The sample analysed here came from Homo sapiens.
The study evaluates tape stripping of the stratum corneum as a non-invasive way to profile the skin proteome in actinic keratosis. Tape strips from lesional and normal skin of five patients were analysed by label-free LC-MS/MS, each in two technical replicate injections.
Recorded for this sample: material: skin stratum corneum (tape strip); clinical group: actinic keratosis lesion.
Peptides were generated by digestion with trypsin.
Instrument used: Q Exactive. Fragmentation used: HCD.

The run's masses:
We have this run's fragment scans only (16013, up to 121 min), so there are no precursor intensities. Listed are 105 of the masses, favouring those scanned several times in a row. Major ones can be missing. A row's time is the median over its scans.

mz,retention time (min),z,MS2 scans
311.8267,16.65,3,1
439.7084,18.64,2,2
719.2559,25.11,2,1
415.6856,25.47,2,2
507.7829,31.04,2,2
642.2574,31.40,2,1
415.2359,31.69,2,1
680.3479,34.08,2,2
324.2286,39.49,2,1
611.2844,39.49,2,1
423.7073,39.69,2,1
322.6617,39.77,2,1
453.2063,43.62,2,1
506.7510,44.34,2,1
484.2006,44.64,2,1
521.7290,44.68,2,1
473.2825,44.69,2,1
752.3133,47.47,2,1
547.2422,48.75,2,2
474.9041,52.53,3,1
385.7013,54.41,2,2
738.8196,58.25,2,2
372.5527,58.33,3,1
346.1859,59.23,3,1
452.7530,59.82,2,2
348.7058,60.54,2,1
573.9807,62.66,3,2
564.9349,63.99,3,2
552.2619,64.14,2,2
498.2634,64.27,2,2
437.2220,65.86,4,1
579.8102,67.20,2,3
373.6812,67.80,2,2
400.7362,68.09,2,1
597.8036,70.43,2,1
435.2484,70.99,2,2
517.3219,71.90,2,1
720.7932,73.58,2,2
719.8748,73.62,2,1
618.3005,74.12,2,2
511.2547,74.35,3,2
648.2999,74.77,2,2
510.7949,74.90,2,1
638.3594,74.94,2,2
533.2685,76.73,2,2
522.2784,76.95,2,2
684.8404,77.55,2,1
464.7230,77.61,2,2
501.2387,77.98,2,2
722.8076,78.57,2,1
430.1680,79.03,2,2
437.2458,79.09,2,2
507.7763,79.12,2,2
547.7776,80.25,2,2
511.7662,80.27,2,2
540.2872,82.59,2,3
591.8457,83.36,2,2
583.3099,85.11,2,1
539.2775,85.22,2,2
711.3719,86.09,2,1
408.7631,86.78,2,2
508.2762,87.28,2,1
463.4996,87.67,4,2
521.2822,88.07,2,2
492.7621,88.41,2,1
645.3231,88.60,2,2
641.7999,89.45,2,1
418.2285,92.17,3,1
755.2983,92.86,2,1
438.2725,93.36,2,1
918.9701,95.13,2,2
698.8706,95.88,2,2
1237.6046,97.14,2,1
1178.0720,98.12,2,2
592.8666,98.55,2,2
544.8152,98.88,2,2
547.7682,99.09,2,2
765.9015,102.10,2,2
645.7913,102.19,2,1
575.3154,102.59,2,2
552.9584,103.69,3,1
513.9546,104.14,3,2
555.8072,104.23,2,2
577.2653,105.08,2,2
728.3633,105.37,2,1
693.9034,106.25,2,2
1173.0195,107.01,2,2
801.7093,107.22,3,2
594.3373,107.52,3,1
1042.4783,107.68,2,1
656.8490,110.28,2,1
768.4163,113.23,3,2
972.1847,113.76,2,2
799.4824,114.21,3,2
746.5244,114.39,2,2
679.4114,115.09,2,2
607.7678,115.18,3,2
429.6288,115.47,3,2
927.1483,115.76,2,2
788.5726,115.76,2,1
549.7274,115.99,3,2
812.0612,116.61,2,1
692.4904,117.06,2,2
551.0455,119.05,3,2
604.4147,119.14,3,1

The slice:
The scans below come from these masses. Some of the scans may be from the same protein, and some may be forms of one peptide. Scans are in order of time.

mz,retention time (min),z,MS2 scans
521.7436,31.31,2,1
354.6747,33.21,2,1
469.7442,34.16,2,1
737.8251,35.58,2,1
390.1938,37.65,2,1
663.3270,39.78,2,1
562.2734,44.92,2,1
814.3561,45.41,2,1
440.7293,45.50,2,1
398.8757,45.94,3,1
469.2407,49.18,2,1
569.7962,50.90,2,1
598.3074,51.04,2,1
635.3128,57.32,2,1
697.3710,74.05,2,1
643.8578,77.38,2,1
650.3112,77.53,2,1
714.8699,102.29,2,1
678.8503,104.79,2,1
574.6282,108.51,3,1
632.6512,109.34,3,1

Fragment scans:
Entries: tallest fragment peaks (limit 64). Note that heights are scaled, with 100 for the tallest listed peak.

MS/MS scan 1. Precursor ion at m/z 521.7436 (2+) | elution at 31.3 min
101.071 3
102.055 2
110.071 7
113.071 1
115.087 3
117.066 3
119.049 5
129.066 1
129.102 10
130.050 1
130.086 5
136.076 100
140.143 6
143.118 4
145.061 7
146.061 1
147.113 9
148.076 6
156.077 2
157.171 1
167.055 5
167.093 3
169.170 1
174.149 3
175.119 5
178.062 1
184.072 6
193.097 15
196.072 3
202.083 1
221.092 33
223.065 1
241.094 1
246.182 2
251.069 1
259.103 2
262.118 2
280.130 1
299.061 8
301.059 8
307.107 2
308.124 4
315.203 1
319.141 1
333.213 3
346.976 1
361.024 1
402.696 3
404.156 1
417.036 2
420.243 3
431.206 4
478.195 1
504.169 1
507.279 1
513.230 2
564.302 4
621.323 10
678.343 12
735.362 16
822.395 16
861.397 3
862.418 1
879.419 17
ID: YGSGGGGSSSVK
Assignment confidence: high
Protein: Keratin, type II cytoskeletal 2 epidermal (KRT2, P35908) (or a close relative)
Peak identities:
- y1, 147.113
- y2, 246.182
- y3, 333.213
- y4, 420.243
- y5, 507.279
- y6, 564.302
- y7, 621.323
- y8, 678.343
- y9, 735.362
- y10, 822.395
- y11, 879.419
- b2, 221.092
- b3, 308.124
- y1-18, 129.102
- y1-17, 130.086
- y3-18, 315.203
- y10-18^2+, 402.696
- y11-18, 861.397
- y11-18^2+, 431.206
- b5-18, 404.156
- a2, 193.097
- a3, 280.130
- p-17^2+, 513.230
- int. GS-28, 117.066
- int. GS, 145.061
- int. GSG-18, 184.072
- int. GSG, 202.083
- int. GSGG, 259.103
- imm(Y), 136.076

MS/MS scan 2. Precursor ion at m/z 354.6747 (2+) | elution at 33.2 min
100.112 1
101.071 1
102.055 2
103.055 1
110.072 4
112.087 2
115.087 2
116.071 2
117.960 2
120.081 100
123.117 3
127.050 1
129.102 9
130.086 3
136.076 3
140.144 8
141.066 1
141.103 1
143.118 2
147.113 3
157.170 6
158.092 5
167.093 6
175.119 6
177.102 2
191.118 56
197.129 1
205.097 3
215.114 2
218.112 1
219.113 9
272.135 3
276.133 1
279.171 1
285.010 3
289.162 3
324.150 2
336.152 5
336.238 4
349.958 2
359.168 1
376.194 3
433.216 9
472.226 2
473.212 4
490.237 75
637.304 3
ID: AFGGSGGR
Assignment confidence: high
Protein: Keratin, type II cytoskeletal 2 epidermal (KRT2, P35908) (or a close relative)
Peak identities:
- y1, 175.119
- y3, 289.162
- y4, 376.194
- y5, 433.216
- y6, 490.237
- y7, 637.304
- b2, 219.113
- b3, 276.133
- y1-17, 158.092
- y2-17, 215.114
- y3-17, 272.135
- y4-17, 359.168
- y6-18, 472.226
- y6-17, 473.212
- a2, 191.118
- int. FG-28, 177.102
- int. FG, 205.097
- imm(R-17), 112.087
- imm(F), 120.081

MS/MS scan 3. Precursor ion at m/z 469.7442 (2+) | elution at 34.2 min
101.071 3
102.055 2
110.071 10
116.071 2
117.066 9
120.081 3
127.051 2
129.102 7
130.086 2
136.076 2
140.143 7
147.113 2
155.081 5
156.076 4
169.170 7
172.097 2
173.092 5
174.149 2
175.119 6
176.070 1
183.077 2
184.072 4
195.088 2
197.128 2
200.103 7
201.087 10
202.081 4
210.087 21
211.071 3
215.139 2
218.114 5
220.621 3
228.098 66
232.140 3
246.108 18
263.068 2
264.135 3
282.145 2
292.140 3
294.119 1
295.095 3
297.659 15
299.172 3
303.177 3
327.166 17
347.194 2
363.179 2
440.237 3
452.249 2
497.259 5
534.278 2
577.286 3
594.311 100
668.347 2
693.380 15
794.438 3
ID: [+57.0215]-STVPGHAGR
Assignment confidence: medium
Protein: Purine nucleoside phosphorylase (PNP, P00491), if the peptide is right
Peak identities:
- y1, 175.119
- y2, 232.140
- y3, 303.177
- y4, 440.237
- y4^2+, 220.621
- y5, 497.259
- y6, 594.311
- y6^2+, 297.659
- y7, 693.380
- y7^2+, 347.194
- b2, 246.108
- y6-17, 577.286
- b2-18, 228.098
- b3-18, 327.166
- a1, 117.066
- a2, 218.114
- int. PG, 155.081
- int. GH, 195.088
- int. VP, 197.128
- int. PGH, 292.140
- int. PGHA, 363.179
- imm(H), 110.071

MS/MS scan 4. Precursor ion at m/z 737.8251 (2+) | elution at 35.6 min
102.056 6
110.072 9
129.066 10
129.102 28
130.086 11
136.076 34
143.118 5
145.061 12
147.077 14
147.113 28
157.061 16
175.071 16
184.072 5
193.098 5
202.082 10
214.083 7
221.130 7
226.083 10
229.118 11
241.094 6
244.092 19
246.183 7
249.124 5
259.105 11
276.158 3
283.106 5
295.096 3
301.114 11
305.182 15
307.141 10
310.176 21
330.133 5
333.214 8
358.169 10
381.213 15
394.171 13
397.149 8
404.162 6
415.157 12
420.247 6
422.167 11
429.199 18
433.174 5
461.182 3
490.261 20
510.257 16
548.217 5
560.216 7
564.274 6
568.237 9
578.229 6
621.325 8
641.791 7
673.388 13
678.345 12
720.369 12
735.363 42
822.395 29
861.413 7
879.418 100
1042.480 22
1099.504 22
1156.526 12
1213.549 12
Compared with scan 1, this peptide measures about 432.16 Da heavier. The peaks in common include that scan's y2, y3, y4, y7, y8, y9, y10 and y11.
ID: SSSGGGYGSGGGGSSSVK
Assignment confidence: high
Protein: Keratin, type II cytoskeletal 2 epidermal (KRT2, P35908) (or a close relative)
Peak identities:
- y1, 147.113
- y2, 246.183
- y3, 333.214
- y4, 420.247
- y7, 621.325
- y8, 678.345
- y9, 735.363
- y10, 822.395
- y11, 879.418
- y12, 1042.480
- y13, 1099.504
- y14, 1156.526
- y15, 1213.549
- b2, 175.071
- b6, 433.174
- y1-18, 129.102
- y1-17, 130.086
- y11-18, 861.413
- y16-18^2+, 641.791
- b2-18, 157.061
- b3-18, 244.092
- b4-18, 301.114
- b6-18, 415.157
- b7-18, 578.229
- a2, 147.077
- int. SG, 145.061
- int. SGG-18, 184.072
- int. SGG, 202.082
- int. SGGG, 259.105
- imm(Y), 136.076

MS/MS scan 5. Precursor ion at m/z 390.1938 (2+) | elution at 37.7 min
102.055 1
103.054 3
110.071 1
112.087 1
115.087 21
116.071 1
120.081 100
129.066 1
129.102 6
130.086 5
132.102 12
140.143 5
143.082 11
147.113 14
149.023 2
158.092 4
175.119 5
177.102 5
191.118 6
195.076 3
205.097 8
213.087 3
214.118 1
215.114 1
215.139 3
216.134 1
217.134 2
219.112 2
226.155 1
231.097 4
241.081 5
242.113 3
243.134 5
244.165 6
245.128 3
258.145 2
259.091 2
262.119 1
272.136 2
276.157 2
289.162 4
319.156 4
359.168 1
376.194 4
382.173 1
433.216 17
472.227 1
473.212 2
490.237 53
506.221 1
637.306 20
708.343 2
Relative to scan 2, the neutral mass is about 71.04 Da heavier. Shared peaks include that scan's y1, y3, y4, y5, y6 and y7.
ID: AAFGGSGGR
Assignment confidence: high
Protein: Keratin, type II cytoskeletal 2 epidermal (KRT2, P35908) (or a close relative)
Peak identities:
- y1, 175.119
- y3, 289.162
- y4, 376.194
- y5, 433.216
- y6, 490.237
- y7, 637.306
- y7^2+, 319.156
- y8, 708.343
- b2, 143.082
- y1-17, 158.092
- y2-17, 215.114
- y4-17, 359.168
- y6-18, 472.227
- b6-18, 473.212
- a2, 115.087
- int. FG-28, 177.102
- int. AF-28, 191.118
- int. FG, 205.097
- int. AF, 219.112
- int. FGG, 262.119
- imm(R-17), 112.087
- imm(F), 120.081

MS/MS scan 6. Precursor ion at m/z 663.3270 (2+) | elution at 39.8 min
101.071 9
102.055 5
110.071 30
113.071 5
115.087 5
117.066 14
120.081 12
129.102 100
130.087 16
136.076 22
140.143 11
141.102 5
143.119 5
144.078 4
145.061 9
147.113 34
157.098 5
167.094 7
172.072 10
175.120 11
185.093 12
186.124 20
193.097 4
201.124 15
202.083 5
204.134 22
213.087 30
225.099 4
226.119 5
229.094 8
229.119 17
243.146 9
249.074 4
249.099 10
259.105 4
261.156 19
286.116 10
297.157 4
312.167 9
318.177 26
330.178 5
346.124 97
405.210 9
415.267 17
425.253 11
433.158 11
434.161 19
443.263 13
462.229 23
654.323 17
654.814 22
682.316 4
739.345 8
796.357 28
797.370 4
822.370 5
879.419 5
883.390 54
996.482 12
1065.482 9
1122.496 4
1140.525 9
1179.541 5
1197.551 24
ID: KGGSISGGGYGSGGGK
Assignment confidence: high
Protein: Keratin, type II cytoskeletal 2 epidermal (KRT2, P35908) (or a close relative)
Peak identities:
- y1, 147.113
- y2, 204.134
- y3, 261.156
- y4, 318.177
- y5, 405.210
- y6, 462.229
- y8, 682.316
- y9, 739.345
- y10, 796.357
- y11, 883.390
- y12, 996.482
- y14, 1140.525
- y15, 1197.551
- b2, 186.124
- b3, 243.146
- b4, 330.178
- b5, 443.263
- b15, 1179.541
- y1-18, 129.102
- y1-17, 130.087
- b3-17, 226.119
- b4-18, 312.167
- b5-18, 425.253
- a5, 415.267
- p-18^2+, 654.323
- p-17^2+, 654.814
- int. GS-28, 117.066
- int. GS, 145.061
- int. GGG, 172.072
- int. SI, 201.124
- int. GGS, 202.083
- int. SGGG, 259.105
- imm(Y), 136.076

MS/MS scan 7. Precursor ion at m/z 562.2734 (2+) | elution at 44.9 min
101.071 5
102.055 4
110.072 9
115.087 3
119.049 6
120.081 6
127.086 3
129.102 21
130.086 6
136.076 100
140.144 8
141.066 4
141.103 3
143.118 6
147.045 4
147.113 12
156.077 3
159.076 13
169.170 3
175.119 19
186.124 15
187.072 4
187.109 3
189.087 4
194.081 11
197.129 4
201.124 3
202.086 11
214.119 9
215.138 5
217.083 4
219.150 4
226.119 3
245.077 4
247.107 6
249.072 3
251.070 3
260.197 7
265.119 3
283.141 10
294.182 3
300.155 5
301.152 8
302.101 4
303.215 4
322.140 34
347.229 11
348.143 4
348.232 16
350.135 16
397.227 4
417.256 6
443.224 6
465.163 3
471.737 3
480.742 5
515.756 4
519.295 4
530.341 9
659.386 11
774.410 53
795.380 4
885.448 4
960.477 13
ID: YE[+57.0215]DEINKR
Assignment confidence: fairly high
Protein: Keratin, type II cytoskeletal 2 epidermal (KRT2, P35908) (or a close relative)
Peak identities:
- y1, 175.119
- y2, 303.215
- y3, 417.256
- y4, 530.341
- y5, 659.386
- y6, 774.410
- y7, 960.477
- y7^2+, 480.742
- b2, 350.135
- b3, 465.163
- y7-18^2+, 471.737
- a2, 322.140
- int. DE-28, 217.083
- int. DE, 245.077
- int. E[+57.0215]D, 302.101
- imm(E), 102.055
- imm(Y), 136.076

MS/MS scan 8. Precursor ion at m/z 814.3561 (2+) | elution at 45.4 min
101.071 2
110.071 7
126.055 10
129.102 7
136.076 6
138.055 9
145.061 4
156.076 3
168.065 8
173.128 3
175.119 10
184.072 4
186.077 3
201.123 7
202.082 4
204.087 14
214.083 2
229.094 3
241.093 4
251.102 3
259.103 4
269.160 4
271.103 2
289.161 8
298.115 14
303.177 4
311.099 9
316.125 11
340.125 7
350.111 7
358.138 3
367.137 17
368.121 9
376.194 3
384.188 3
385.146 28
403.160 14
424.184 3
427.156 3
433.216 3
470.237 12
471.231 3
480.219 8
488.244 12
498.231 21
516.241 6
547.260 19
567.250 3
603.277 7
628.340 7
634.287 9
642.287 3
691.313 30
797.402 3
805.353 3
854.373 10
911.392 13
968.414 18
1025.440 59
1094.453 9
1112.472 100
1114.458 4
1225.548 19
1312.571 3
ID: SGGGGSISGGGYGSGGGSGGR
Assignment confidence: high
Protein: Keratin, type II cytoskeletal 2 epidermal (KRT2, P35908) (or a close relative)
Peak identities:
- y1, 175.119
- y3, 289.161
- y4, 376.194
- y5, 433.216
- y7, 547.260
- y8, 634.287
- y9, 691.313
- y10, 854.373
- y11, 911.392
- y12, 968.414
- y13, 1025.440
- y14, 1112.472
- y15, 1225.548
- b2, 145.061
- b3, 202.082
- b4, 259.103
- b5, 316.125
- b6, 403.160
- b7, 516.241
- b8, 603.277
- y14-18, 1094.453
- b3-18, 184.072
- b4-18, 241.093
- b5-18, 298.115
- b6-18, 385.146
- b7-18, 498.231
- b9-18, 642.287
- a7, 488.244
- p-18^2+, 805.353
- int. SI-28, 173.128
- int. SI, 201.123
- int. GGGG, 229.094
- imm(Y), 136.076

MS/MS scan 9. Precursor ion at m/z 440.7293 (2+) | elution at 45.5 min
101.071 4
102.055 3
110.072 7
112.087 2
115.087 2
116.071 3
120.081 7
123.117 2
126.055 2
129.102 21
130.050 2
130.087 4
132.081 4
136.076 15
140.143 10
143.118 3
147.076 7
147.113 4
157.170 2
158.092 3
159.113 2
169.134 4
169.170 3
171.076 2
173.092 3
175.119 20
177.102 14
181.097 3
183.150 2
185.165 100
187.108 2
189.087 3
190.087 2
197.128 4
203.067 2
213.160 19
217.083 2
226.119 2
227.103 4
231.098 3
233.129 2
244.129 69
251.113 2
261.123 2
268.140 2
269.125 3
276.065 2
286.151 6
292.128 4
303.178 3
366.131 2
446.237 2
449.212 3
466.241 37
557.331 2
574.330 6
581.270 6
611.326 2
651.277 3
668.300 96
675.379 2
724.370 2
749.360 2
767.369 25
ID: IVSDYQR
Assignment confidence: high
Protein: Carboxypeptidase A4 (CPA4, Q9UI42)
Peak identities:
- y1, 175.119
- y2, 303.178
- y3, 466.241
- y4, 581.270
- y5, 668.300
- y6, 767.369
- b2, 213.160
- y1-17, 158.092
- y2-17, 286.151
- y3-17, 449.212
- y5-17, 651.277
- y6-18, 749.360
- a2, 185.165
- int. VS-28, 159.113
- int. VS, 187.108
- int. SD, 203.067
- int. YQ, 292.128
- int. SDY, 366.131
- imm(Q), 101.071
- imm(R-17), 112.087
- imm(Y), 136.076

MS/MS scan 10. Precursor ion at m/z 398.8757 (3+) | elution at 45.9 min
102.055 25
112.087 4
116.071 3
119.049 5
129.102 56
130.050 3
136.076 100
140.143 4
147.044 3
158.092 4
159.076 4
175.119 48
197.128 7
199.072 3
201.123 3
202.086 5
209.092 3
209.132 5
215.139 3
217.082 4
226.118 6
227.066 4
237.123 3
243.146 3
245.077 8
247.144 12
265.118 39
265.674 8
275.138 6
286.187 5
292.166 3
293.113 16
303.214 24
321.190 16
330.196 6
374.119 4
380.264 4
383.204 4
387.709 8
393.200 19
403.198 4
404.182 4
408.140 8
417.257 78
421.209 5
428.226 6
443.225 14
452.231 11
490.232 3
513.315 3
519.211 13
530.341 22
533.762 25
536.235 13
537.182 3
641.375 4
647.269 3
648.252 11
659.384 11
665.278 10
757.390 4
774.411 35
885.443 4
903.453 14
Against scan 7, the neutral mass is about 71.07 Da heavier. Shared peaks include scan 7's y1, y2, y3, y4, y5 and y6. Moved by the same mass: scan 7's b2 to 421.209 (b3 here), b3 to 536.235 (b4 here).
ID: KYEDEINKR
Assignment confidence: high
Protein: Keratin, type II cytoskeletal 2 epidermal (KRT2, P35908) (or a close relative)
Peak identities:
- y1, 175.119
- y2, 303.214
- y3, 417.257
- y3^2+, 209.132
- y4, 530.341
- y4^2+, 265.674
- y5, 659.384
- y5^2+, 330.196
- y6, 774.411
- y6^2+, 387.709
- y7, 903.453
- y7^2+, 452.231
- y8^2+, 533.762
- b2, 292.166
- b3, 421.209
- b4, 536.235
- b5, 665.278
- y1-17, 158.092
- y2-17, 286.187
- y4-17, 513.315
- y5-18, 641.375
- y5-18^2+, 321.190
- y6-17, 757.390
- y7-18, 885.443
- y7-18^2+, 443.225
- b2-17, 275.138
- b3-18, 403.198
- b3-17, 404.182
- b4-17, 519.211
- b5-18, 647.269
- b5-17, 648.252
- p-17^3+, 393.200
- int. ED-28, 217.082
- int. ED-18, 227.066
- int. NK, 243.146
- int. ED, 245.077
- int. YE-28, 265.118
- int. YE, 293.113
- int. EDE, 374.119
- int. YED, 408.140
- int. YEDE, 537.182
- imm(E), 102.055
- imm(R-17), 112.087
- imm(Y), 136.076

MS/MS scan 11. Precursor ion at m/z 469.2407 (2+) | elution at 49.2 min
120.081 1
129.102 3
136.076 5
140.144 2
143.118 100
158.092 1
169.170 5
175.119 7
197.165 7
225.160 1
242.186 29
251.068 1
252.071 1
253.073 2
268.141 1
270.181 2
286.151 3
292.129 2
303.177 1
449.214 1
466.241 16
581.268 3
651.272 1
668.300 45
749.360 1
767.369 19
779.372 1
Compared with scan 9, this peptide measures about 57.02 Da heavier. Shared peaks include that scan's y1, y2, y3, y4, y5 and y6. Moved by the same mass: that scan's b2 to 270.181.
ID: [+57.0215]-IVSDYQR
Assignment confidence: fairly high
Protein: Carboxypeptidase A4 (CPA4, Q9UI42)
Peak identities:
- y1, 175.119
- y2, 303.177
- y3, 466.241
- y4, 581.268
- y5, 668.300
- y6, 767.369
- b2, 270.181
- y1-17, 158.092
- y2-17, 286.151
- y3-17, 449.214
- y5-17, 651.272
- y6-18, 749.360
- a1, 143.118
- a2, 242.186
- int. YQ, 292.129
- imm(Y), 136.076

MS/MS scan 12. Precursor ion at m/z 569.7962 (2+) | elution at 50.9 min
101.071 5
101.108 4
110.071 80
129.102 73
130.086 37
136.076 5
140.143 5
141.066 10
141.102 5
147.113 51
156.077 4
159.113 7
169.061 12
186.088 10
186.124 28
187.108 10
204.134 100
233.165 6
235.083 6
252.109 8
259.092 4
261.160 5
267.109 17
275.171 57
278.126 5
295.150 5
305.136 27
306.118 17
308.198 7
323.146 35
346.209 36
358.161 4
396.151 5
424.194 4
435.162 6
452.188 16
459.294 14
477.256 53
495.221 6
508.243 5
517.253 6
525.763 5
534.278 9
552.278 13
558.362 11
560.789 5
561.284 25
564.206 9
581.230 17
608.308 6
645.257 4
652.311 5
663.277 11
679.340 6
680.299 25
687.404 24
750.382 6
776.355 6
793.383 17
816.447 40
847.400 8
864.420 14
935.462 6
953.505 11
ID: ANHEEVLAAGK
Assignment confidence: high
Protein: Purine nucleoside phosphorylase (PNP, P00491)
Peak identities:
- y1, 147.113
- y2, 204.134
- y3, 275.171
- y4, 346.209
- y5, 459.294
- y6, 558.362
- y7, 687.404
- y8, 816.447
- y9, 953.505
- y9^2+, 477.256
- y10^2+, 534.278
- b2, 186.088
- b3, 323.146
- b4, 452.188
- b5, 581.230
- b6, 680.299
- b7, 793.383
- b8, 864.420
- b9, 935.462
- y1-18, 129.102
- y1-17, 130.086
- y2-18, 186.124
- y2-17, 187.108
- y10-17^2+, 525.763
- b2-17, 169.061
- b3-18, 305.136
- b3-17, 306.118
- b4-17, 435.162
- b5-17, 564.206
- b6-17, 663.277
- b7-17, 776.355
- b8-17, 847.400
- a3, 295.150
- a4, 424.194
- p-18^2+, 560.789
- p-17^2+, 561.284
- int. NH, 252.109
- int. EE, 259.092
- int. HE, 267.109
- int. EEV, 358.161
- int. HEE, 396.151
- int. HEEV, 495.221
- imm(K), 101.108
- imm(H), 110.071

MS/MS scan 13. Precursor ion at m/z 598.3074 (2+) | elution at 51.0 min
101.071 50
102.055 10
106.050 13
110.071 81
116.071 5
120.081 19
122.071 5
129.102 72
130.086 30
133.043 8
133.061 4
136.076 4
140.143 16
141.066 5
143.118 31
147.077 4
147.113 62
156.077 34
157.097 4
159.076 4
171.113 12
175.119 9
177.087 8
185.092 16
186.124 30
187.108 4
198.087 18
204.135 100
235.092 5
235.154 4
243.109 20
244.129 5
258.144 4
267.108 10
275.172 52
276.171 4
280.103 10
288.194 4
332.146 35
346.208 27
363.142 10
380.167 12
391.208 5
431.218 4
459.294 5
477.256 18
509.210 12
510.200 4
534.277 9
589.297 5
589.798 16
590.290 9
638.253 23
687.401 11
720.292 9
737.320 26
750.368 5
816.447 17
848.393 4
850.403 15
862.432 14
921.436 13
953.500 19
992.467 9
Compared with scan 12, the neutral mass is about 57.02 Da heavier. Recurring here: scan 12's y3, y4, y5, y7, y8, y9, y9^2+ and y10^2+. Shifted by that mass: scan 12's b2 to 243.109, b3 to 380.167, b4 to 509.210, b5 to 638.253, b6 to 737.320.
ID: [+57.0215]-ANHEEVLAAGK
Assignment confidence: fairly high
Protein: Purine nucleoside phosphorylase (PNP, P00491)
Peak identities:
- y1, 147.113
- y2, 204.135
- y3, 275.172
- y4, 346.208
- y5, 459.294
- y7, 687.401
- y8, 816.447
- y9, 953.500
- y9^2+, 477.256
- y10^2+, 534.277
- b2, 243.109
- b3, 380.167
- b4, 509.210
- b5, 638.253
- b6, 737.320
- b7, 850.403
- b8, 921.436
- y1-18, 129.102
- y1-17, 130.086
- y2-18, 186.124
- y2-17, 187.108
- y3-17, 258.144
- b3-17, 363.142
- b6-17, 720.292
- a1, 101.071
- p-18^2+, 589.297
- p-17^2+, 589.798
- int. HE, 267.108
- imm(E), 102.055
- imm(H), 110.071

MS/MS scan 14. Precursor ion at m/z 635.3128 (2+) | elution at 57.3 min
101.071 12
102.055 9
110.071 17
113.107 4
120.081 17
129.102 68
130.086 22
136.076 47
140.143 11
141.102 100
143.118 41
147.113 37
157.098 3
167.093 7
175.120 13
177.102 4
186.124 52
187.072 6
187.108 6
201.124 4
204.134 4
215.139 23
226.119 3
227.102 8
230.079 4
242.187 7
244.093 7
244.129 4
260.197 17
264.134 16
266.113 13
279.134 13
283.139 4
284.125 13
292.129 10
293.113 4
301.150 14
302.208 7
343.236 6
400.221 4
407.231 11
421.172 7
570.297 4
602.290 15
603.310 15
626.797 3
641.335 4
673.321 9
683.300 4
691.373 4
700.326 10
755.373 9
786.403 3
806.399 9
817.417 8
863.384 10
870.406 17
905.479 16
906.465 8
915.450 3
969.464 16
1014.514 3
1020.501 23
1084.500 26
ID: [+57.0215]-KDVDNAYM[+15.9949]IK
Assignment confidence: medium
Close rivals: K[+57.0215]DVDNAYM[+15.9949]IK (very low)
Protein: Keratin, type II cytoskeletal 2 epidermal (KRT2, P35908) (or a close relative)
Peak identities (best match):
- y1, 147.113
- y2, 260.197
- y3, 407.231
- y4, 570.297
- y5, 641.335
- y6, 755.373
- y7, 870.406
- y8, 969.464
- y9, 1084.500
- b1, 186.124
- b2, 301.150
- b3, 400.221
- b6, 700.326
- b7, 863.384
- y1-18, 129.102
- y1-17, 130.086
- y2-18, 242.187
- y3-64, 343.236
- y6-64, 691.373
- y7-64, 806.399
- y9-64, 1020.501
- b2-18, 283.139
- b2-17, 284.125
- b6-17, 683.300
- p-64^2+, 603.310
- p-17^2+, 626.797
- imm(Y), 136.076

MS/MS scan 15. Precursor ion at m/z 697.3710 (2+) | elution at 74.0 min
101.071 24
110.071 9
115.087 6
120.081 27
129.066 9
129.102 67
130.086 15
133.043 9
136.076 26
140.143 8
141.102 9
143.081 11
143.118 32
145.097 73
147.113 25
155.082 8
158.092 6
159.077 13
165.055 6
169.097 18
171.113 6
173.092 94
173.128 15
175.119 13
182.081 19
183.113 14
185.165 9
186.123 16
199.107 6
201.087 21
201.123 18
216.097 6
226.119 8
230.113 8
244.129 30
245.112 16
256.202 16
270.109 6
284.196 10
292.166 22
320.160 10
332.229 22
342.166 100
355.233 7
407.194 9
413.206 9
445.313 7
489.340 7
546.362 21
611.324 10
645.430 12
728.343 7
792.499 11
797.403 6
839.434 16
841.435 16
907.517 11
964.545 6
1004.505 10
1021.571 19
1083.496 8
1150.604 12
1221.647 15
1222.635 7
ID: TAAENDFVTLK[+57.0215]K
Assignment confidence: fairly high
Protein: Keratin, type II cytoskeletal 2 epidermal (KRT2, P35908) (or a close relative)
Peak identities:
- y1, 147.113
- y2, 332.229
- y3, 445.313
- y4, 546.362
- y5, 645.430
- y6, 792.499
- y7, 907.517
- y8, 1021.571
- y9, 1150.604
- y10, 1221.647
- y10^2+, 611.324
- b2, 173.092
- b3, 244.129
- y1-18, 129.102
- y1-17, 130.086
- b2-18, 155.082
- b3-18, 226.119
- a2, 145.097
- imm(F), 120.081

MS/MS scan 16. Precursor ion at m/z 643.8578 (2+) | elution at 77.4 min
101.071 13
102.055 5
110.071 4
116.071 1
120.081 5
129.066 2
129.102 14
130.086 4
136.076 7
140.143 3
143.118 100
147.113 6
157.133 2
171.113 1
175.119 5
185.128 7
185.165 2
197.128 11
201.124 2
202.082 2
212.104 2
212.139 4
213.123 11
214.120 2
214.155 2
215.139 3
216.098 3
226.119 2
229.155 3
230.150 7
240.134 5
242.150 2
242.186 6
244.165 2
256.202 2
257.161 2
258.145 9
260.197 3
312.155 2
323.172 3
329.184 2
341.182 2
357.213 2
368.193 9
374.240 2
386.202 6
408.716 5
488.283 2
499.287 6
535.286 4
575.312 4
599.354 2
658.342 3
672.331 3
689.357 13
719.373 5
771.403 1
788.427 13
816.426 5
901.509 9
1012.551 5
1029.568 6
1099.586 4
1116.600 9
ID: [+57.0215]-LSQLVNSNNLK
Assignment confidence: fairly high
Protein: Carboxypeptidase A4 (CPA4, Q9UI42)
Peak identities:
- y1, 147.113
- y2, 260.197
- y3, 374.240
- y4, 488.283
- y5, 575.312
- y6, 689.357
- y7, 788.427
- y8, 901.509
- y9, 1029.568
- y10, 1116.600
- b1, 171.113
- b2, 258.145
- b3, 386.202
- b4, 499.287
- y1-18, 129.102
- y1-17, 130.086
- y2-18, 242.186
- y3-17, 357.213
- y6-17, 672.331
- y7-17, 771.403
- y9-17, 1012.551
- b2-18, 240.134
- b3-18, 368.193
- a1, 143.118
- a2, 230.150
- int. NS, 202.082
- int. VN, 214.120
- int. QL-28, 214.155
- int. SQ, 216.098
- int. QL, 242.150
- int. SQL, 329.184
- imm(Q), 101.071

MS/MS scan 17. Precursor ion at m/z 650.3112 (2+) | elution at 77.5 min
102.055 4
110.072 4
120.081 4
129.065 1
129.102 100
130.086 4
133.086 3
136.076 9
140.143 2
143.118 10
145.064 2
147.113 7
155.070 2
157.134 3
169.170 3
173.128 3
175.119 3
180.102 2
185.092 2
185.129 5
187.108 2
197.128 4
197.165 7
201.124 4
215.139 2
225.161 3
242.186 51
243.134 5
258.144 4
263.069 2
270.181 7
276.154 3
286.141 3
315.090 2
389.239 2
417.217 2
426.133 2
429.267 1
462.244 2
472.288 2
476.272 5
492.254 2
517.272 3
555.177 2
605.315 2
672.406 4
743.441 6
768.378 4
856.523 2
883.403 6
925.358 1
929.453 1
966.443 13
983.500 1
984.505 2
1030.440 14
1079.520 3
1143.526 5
ID: [+57.0215]-VIM[+15.9949]DYESLEK
Assignment confidence: fairly high
Protein: Purine nucleoside phosphorylase (PNP, P00491)
Peak identities:
- y1, 147.113
- y2, 276.154
- y3, 389.239
- y4, 476.272
- y5, 605.315
- y6, 768.378
- y7, 883.403
- y8, 1030.440
- y9, 1143.526
- b2, 270.181
- b3, 417.217
- y1-17, 130.086
- y2-18, 258.144
- y8-64, 966.443
- y9-64, 1079.520
- a1, 129.102
- a2, 242.186
- int. SL-28, 173.128
- int. SL, 201.124
- int. LE-28, 215.139
- int. LE, 243.134
- int. M[+15.9949]D, 263.069
- int. M[+15.9949]DY, 426.133
- int. M[+15.9949]DYE, 555.177
- imm(E), 102.055
- imm(Y), 136.076

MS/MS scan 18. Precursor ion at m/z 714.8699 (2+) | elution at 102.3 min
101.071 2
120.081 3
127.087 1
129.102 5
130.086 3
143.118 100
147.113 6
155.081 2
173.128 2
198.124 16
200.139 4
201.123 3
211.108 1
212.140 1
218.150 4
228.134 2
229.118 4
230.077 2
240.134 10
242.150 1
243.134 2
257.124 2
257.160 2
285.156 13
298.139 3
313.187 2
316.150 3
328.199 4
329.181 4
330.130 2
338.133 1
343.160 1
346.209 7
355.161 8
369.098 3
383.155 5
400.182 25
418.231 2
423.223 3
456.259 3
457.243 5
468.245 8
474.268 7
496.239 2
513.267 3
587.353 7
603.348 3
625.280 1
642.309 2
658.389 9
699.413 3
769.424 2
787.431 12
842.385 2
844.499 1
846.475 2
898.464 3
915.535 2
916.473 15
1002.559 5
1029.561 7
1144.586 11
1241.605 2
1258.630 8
ID: [+57.0215]-LNDLEEALQQAK
Assignment confidence: medium
Protein: Keratin, type II cytoskeletal 2 epidermal (KRT2, P35908) (or a close relative), if the peptide is right
Peak identities:
- y1, 147.113
- y2, 218.150
- y3, 346.209
- y4, 474.268
- y5, 587.353
- y6, 658.389
- y7, 787.431
- y8, 916.473
- y9, 1029.561
- y10, 1144.586
- y11, 1258.630
- b2, 285.156
- b3, 400.182
- b4, 513.267
- b5, 642.309
- b7, 842.385
- y1-18, 129.102
- y1-17, 130.086
- y2-18, 200.139
- y2-17, 201.123
- y3-18, 328.199
- y3-17, 329.181
- y4-18, 456.259
- y4-17, 457.243
- y7-18, 769.424
- y8-18, 898.464
- y11-17, 1241.605
- b3-17, 383.155
- b4-17, 496.239
- b5-17, 625.280
- a1, 143.118
- a2, 257.160
- int. DL, 229.118
- int. ND, 230.077
- int. LQ, 242.150
- int. LE, 243.134
- int. QQ, 257.124
- int. ALQ, 313.187
- int. EEA, 330.130
- int. NDL, 343.160
- imm(Q), 101.071

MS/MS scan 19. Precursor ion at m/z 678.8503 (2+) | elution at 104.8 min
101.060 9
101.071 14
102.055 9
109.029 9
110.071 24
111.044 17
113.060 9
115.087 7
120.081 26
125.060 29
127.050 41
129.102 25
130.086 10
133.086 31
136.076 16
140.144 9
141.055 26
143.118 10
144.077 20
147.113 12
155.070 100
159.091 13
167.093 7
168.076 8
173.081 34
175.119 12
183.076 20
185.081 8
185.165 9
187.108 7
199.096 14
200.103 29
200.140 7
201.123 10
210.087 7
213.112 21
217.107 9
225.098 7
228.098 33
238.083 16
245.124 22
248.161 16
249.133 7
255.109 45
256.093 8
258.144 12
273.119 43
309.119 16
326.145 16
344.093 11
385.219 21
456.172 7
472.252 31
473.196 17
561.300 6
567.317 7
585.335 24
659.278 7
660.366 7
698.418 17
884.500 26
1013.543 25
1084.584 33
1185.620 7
ID: [+57.0215]-NTAEWLLSHTK
Assignment confidence: fairly high
Protein: Purine nucleoside phosphorylase (PNP, P00491)
Peak identities:
- y1, 147.113
- y2, 248.161
- y3, 385.219
- y4, 472.252
- y5, 585.335
- y6, 698.418
- y7, 884.500
- y8, 1013.543
- y9, 1084.584
- y10, 1185.620
- b2, 273.119
- b4, 473.196
- b5, 659.278
- y1-18, 129.102
- y1-17, 130.086
- b2-18, 255.109
- b2-17, 256.093
- b3-18, 326.145
- b4-17, 456.172
- a1, 144.077
- a2, 245.124
- imm(E), 102.055
- imm(H), 110.071
- imm(W), 159.091

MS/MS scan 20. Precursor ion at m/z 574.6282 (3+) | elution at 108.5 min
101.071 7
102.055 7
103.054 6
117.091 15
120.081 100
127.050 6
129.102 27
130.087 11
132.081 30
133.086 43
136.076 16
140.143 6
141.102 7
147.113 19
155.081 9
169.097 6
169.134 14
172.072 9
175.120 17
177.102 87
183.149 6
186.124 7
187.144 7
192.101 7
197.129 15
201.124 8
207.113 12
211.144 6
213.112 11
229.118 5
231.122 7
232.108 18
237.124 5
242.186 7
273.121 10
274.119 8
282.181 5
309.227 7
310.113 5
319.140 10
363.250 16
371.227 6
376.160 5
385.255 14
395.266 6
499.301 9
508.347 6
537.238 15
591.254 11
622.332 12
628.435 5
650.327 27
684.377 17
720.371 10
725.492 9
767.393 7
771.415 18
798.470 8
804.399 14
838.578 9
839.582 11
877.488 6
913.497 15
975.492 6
ID: [+57.0215]-DHINLPGFSGQNPLR
Assignment confidence: very low
Close rivals: DH[+57.0215]INLPGFSGQNPLR (very low)
Protein: Purine nucleoside phosphorylase (PNP, P00491), if the peptide is right
Peak identities (best match):
- y1, 175.120
- y3, 385.255
- y4, 499.301
- y6, 684.377
- y7, 771.415
- y9, 975.492
- b2, 310.113
- b4, 537.238
- b5, 650.327
- b7, 804.399
- a5, 622.332
- int. SGQ, 273.121
- imm(Q), 101.071
- imm(F), 120.081

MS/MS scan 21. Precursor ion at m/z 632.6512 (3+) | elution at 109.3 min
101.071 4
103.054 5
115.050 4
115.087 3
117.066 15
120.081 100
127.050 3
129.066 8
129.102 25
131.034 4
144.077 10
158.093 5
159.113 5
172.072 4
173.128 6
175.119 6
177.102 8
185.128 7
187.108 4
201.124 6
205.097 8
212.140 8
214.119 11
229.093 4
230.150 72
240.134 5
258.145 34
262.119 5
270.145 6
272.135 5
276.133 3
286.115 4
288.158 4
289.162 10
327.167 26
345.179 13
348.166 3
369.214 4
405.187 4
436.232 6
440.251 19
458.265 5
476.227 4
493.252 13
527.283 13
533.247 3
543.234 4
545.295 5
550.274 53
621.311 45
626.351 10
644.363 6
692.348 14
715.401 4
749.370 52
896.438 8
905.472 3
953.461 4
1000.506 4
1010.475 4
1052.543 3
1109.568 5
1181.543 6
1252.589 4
ID: [+57.0215]-SISISVAGGGGGFGAAGGFGGR
Assignment confidence: medium
Protein: Keratin, type II cytoskeletal 2 epidermal (KRT2, P35908) (or a close relative), if the peptide is right
Peak identities:
- y1, 175.119
- y3, 289.162
- y4, 436.232
- y5, 493.252
- y6, 550.274
- y7, 621.311
- y8, 692.348
- y9, 749.370
- y10, 896.438
- y11, 953.461
- y12, 1010.475
- y15, 1181.543
- y16, 1252.589
- b2, 258.145
- b3, 345.179
- b4, 458.265
- b5, 545.295
- b6, 644.363
- b7, 715.401
- b12, 1000.506
- y1-17, 158.093
- y3-17, 272.135
- y5-17, 476.227
- y6-17, 533.247
- b2-18, 240.134
- b3-18, 327.167
- b4-18, 440.251
- b5-18, 527.283
- b6-18, 626.351
- a1, 117.066
- a2, 230.150
- int. AG-28, 101.071
- int. GG, 115.050
- int. AG, 129.066
- int. SV-28, 159.113
- int. GGG, 172.072
- int. IS-28, 173.128
- int. GF-28, 177.102
- int. SV, 187.108
- int. IS, 201.124
- int. GF, 205.097
- int. GGGG, 229.093
- int. GGF, 262.119
- int. SIS-18, 270.145
- int. FGA, 276.133
- int. SIS, 288.158
- imm(F), 120.081

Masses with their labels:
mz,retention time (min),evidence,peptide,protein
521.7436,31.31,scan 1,YGSGGGGSSSVK,KRT2 (or a close relative)
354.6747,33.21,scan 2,AFGGSGGR,KRT2 (or a close relative)
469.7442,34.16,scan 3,[+57.0215]-STVPGHAGR (uncertain),"PNP, if the peptide is right"
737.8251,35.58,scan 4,SSSGGGYGSGGGGSSSVK,KRT2 (or a close relative)
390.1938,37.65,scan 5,AAFGGSGGR,KRT2 (or a close relative)
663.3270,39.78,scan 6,KGGSISGGGYGSGGGK,KRT2 (or a close relative)
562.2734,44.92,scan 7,YE[+57.0215]DEINKR,KRT2 (or a close relative)
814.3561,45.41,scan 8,SGGGGSISGGGYGSGGGSGGR,KRT2 (or a close relative)
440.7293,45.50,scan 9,IVSDYQR,CPA4
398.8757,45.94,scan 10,KYEDEINKR,KRT2 (or a close relative)
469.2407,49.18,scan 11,[+57.0215]-IVSDYQR,CPA4
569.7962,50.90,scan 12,ANHEEVLAAGK,PNP
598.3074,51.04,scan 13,[+57.0215]-ANHEEVLAAGK,PNP
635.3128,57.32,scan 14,[+57.0215]-KDVDNAYM[+15.9949]IK (site uncertain),KRT2 (or a close relative)
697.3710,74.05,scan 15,TAAENDFVTLK[+57.0215]K,KRT2 (or a close relative)
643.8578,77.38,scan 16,[+57.0215]-LSQLVNSNNLK,CPA4
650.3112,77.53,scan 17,[+57.0215]-VIM[+15.9949]DYESLEK,PNP
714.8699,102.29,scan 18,[+57.0215]-LNDLEEALQQAK (uncertain),"KRT2 (or a close relative), if the peptide is right"
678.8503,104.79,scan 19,[+57.0215]-NTAEWLLSHTK,PNP
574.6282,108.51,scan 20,[+57.0215]-DHINLPGFSGQNPLR (only a guess),"PNP, if the peptide is right"
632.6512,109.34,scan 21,[+57.0215]-SISISVAGGGGGFGAAGGFGGR (uncertain),"KRT2 (or a close relative), if the peptide is right"

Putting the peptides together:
- Scans 1, 2, 4, 5, 6, 7, 8, 10, 14 and 15: 10 peptides of Keratin, type II cytoskeletal 2 epidermal (KRT2, P35908). These scans cover residues 267-296, 516-524, 552-572, 580-595 and 606-623 of its 639 residues. 2 of the peptides could also come from a close relative. Scans 18 and 21 may belong here too.
- Scans 9, 11 and 16: 2 peptides of Carboxypeptidase A4 (CPA4, Q9UI42). These scans cover residues 40-50 and 198-204 of its 421 residues.
- Scans 12, 13, 17 and 19: 3 peptides of Purine nucleoside phosphorylase (PNP, P00491). These scans cover residues 12-22 and 245-265 of its 289 residues. Scans 3 and 20 may belong here too.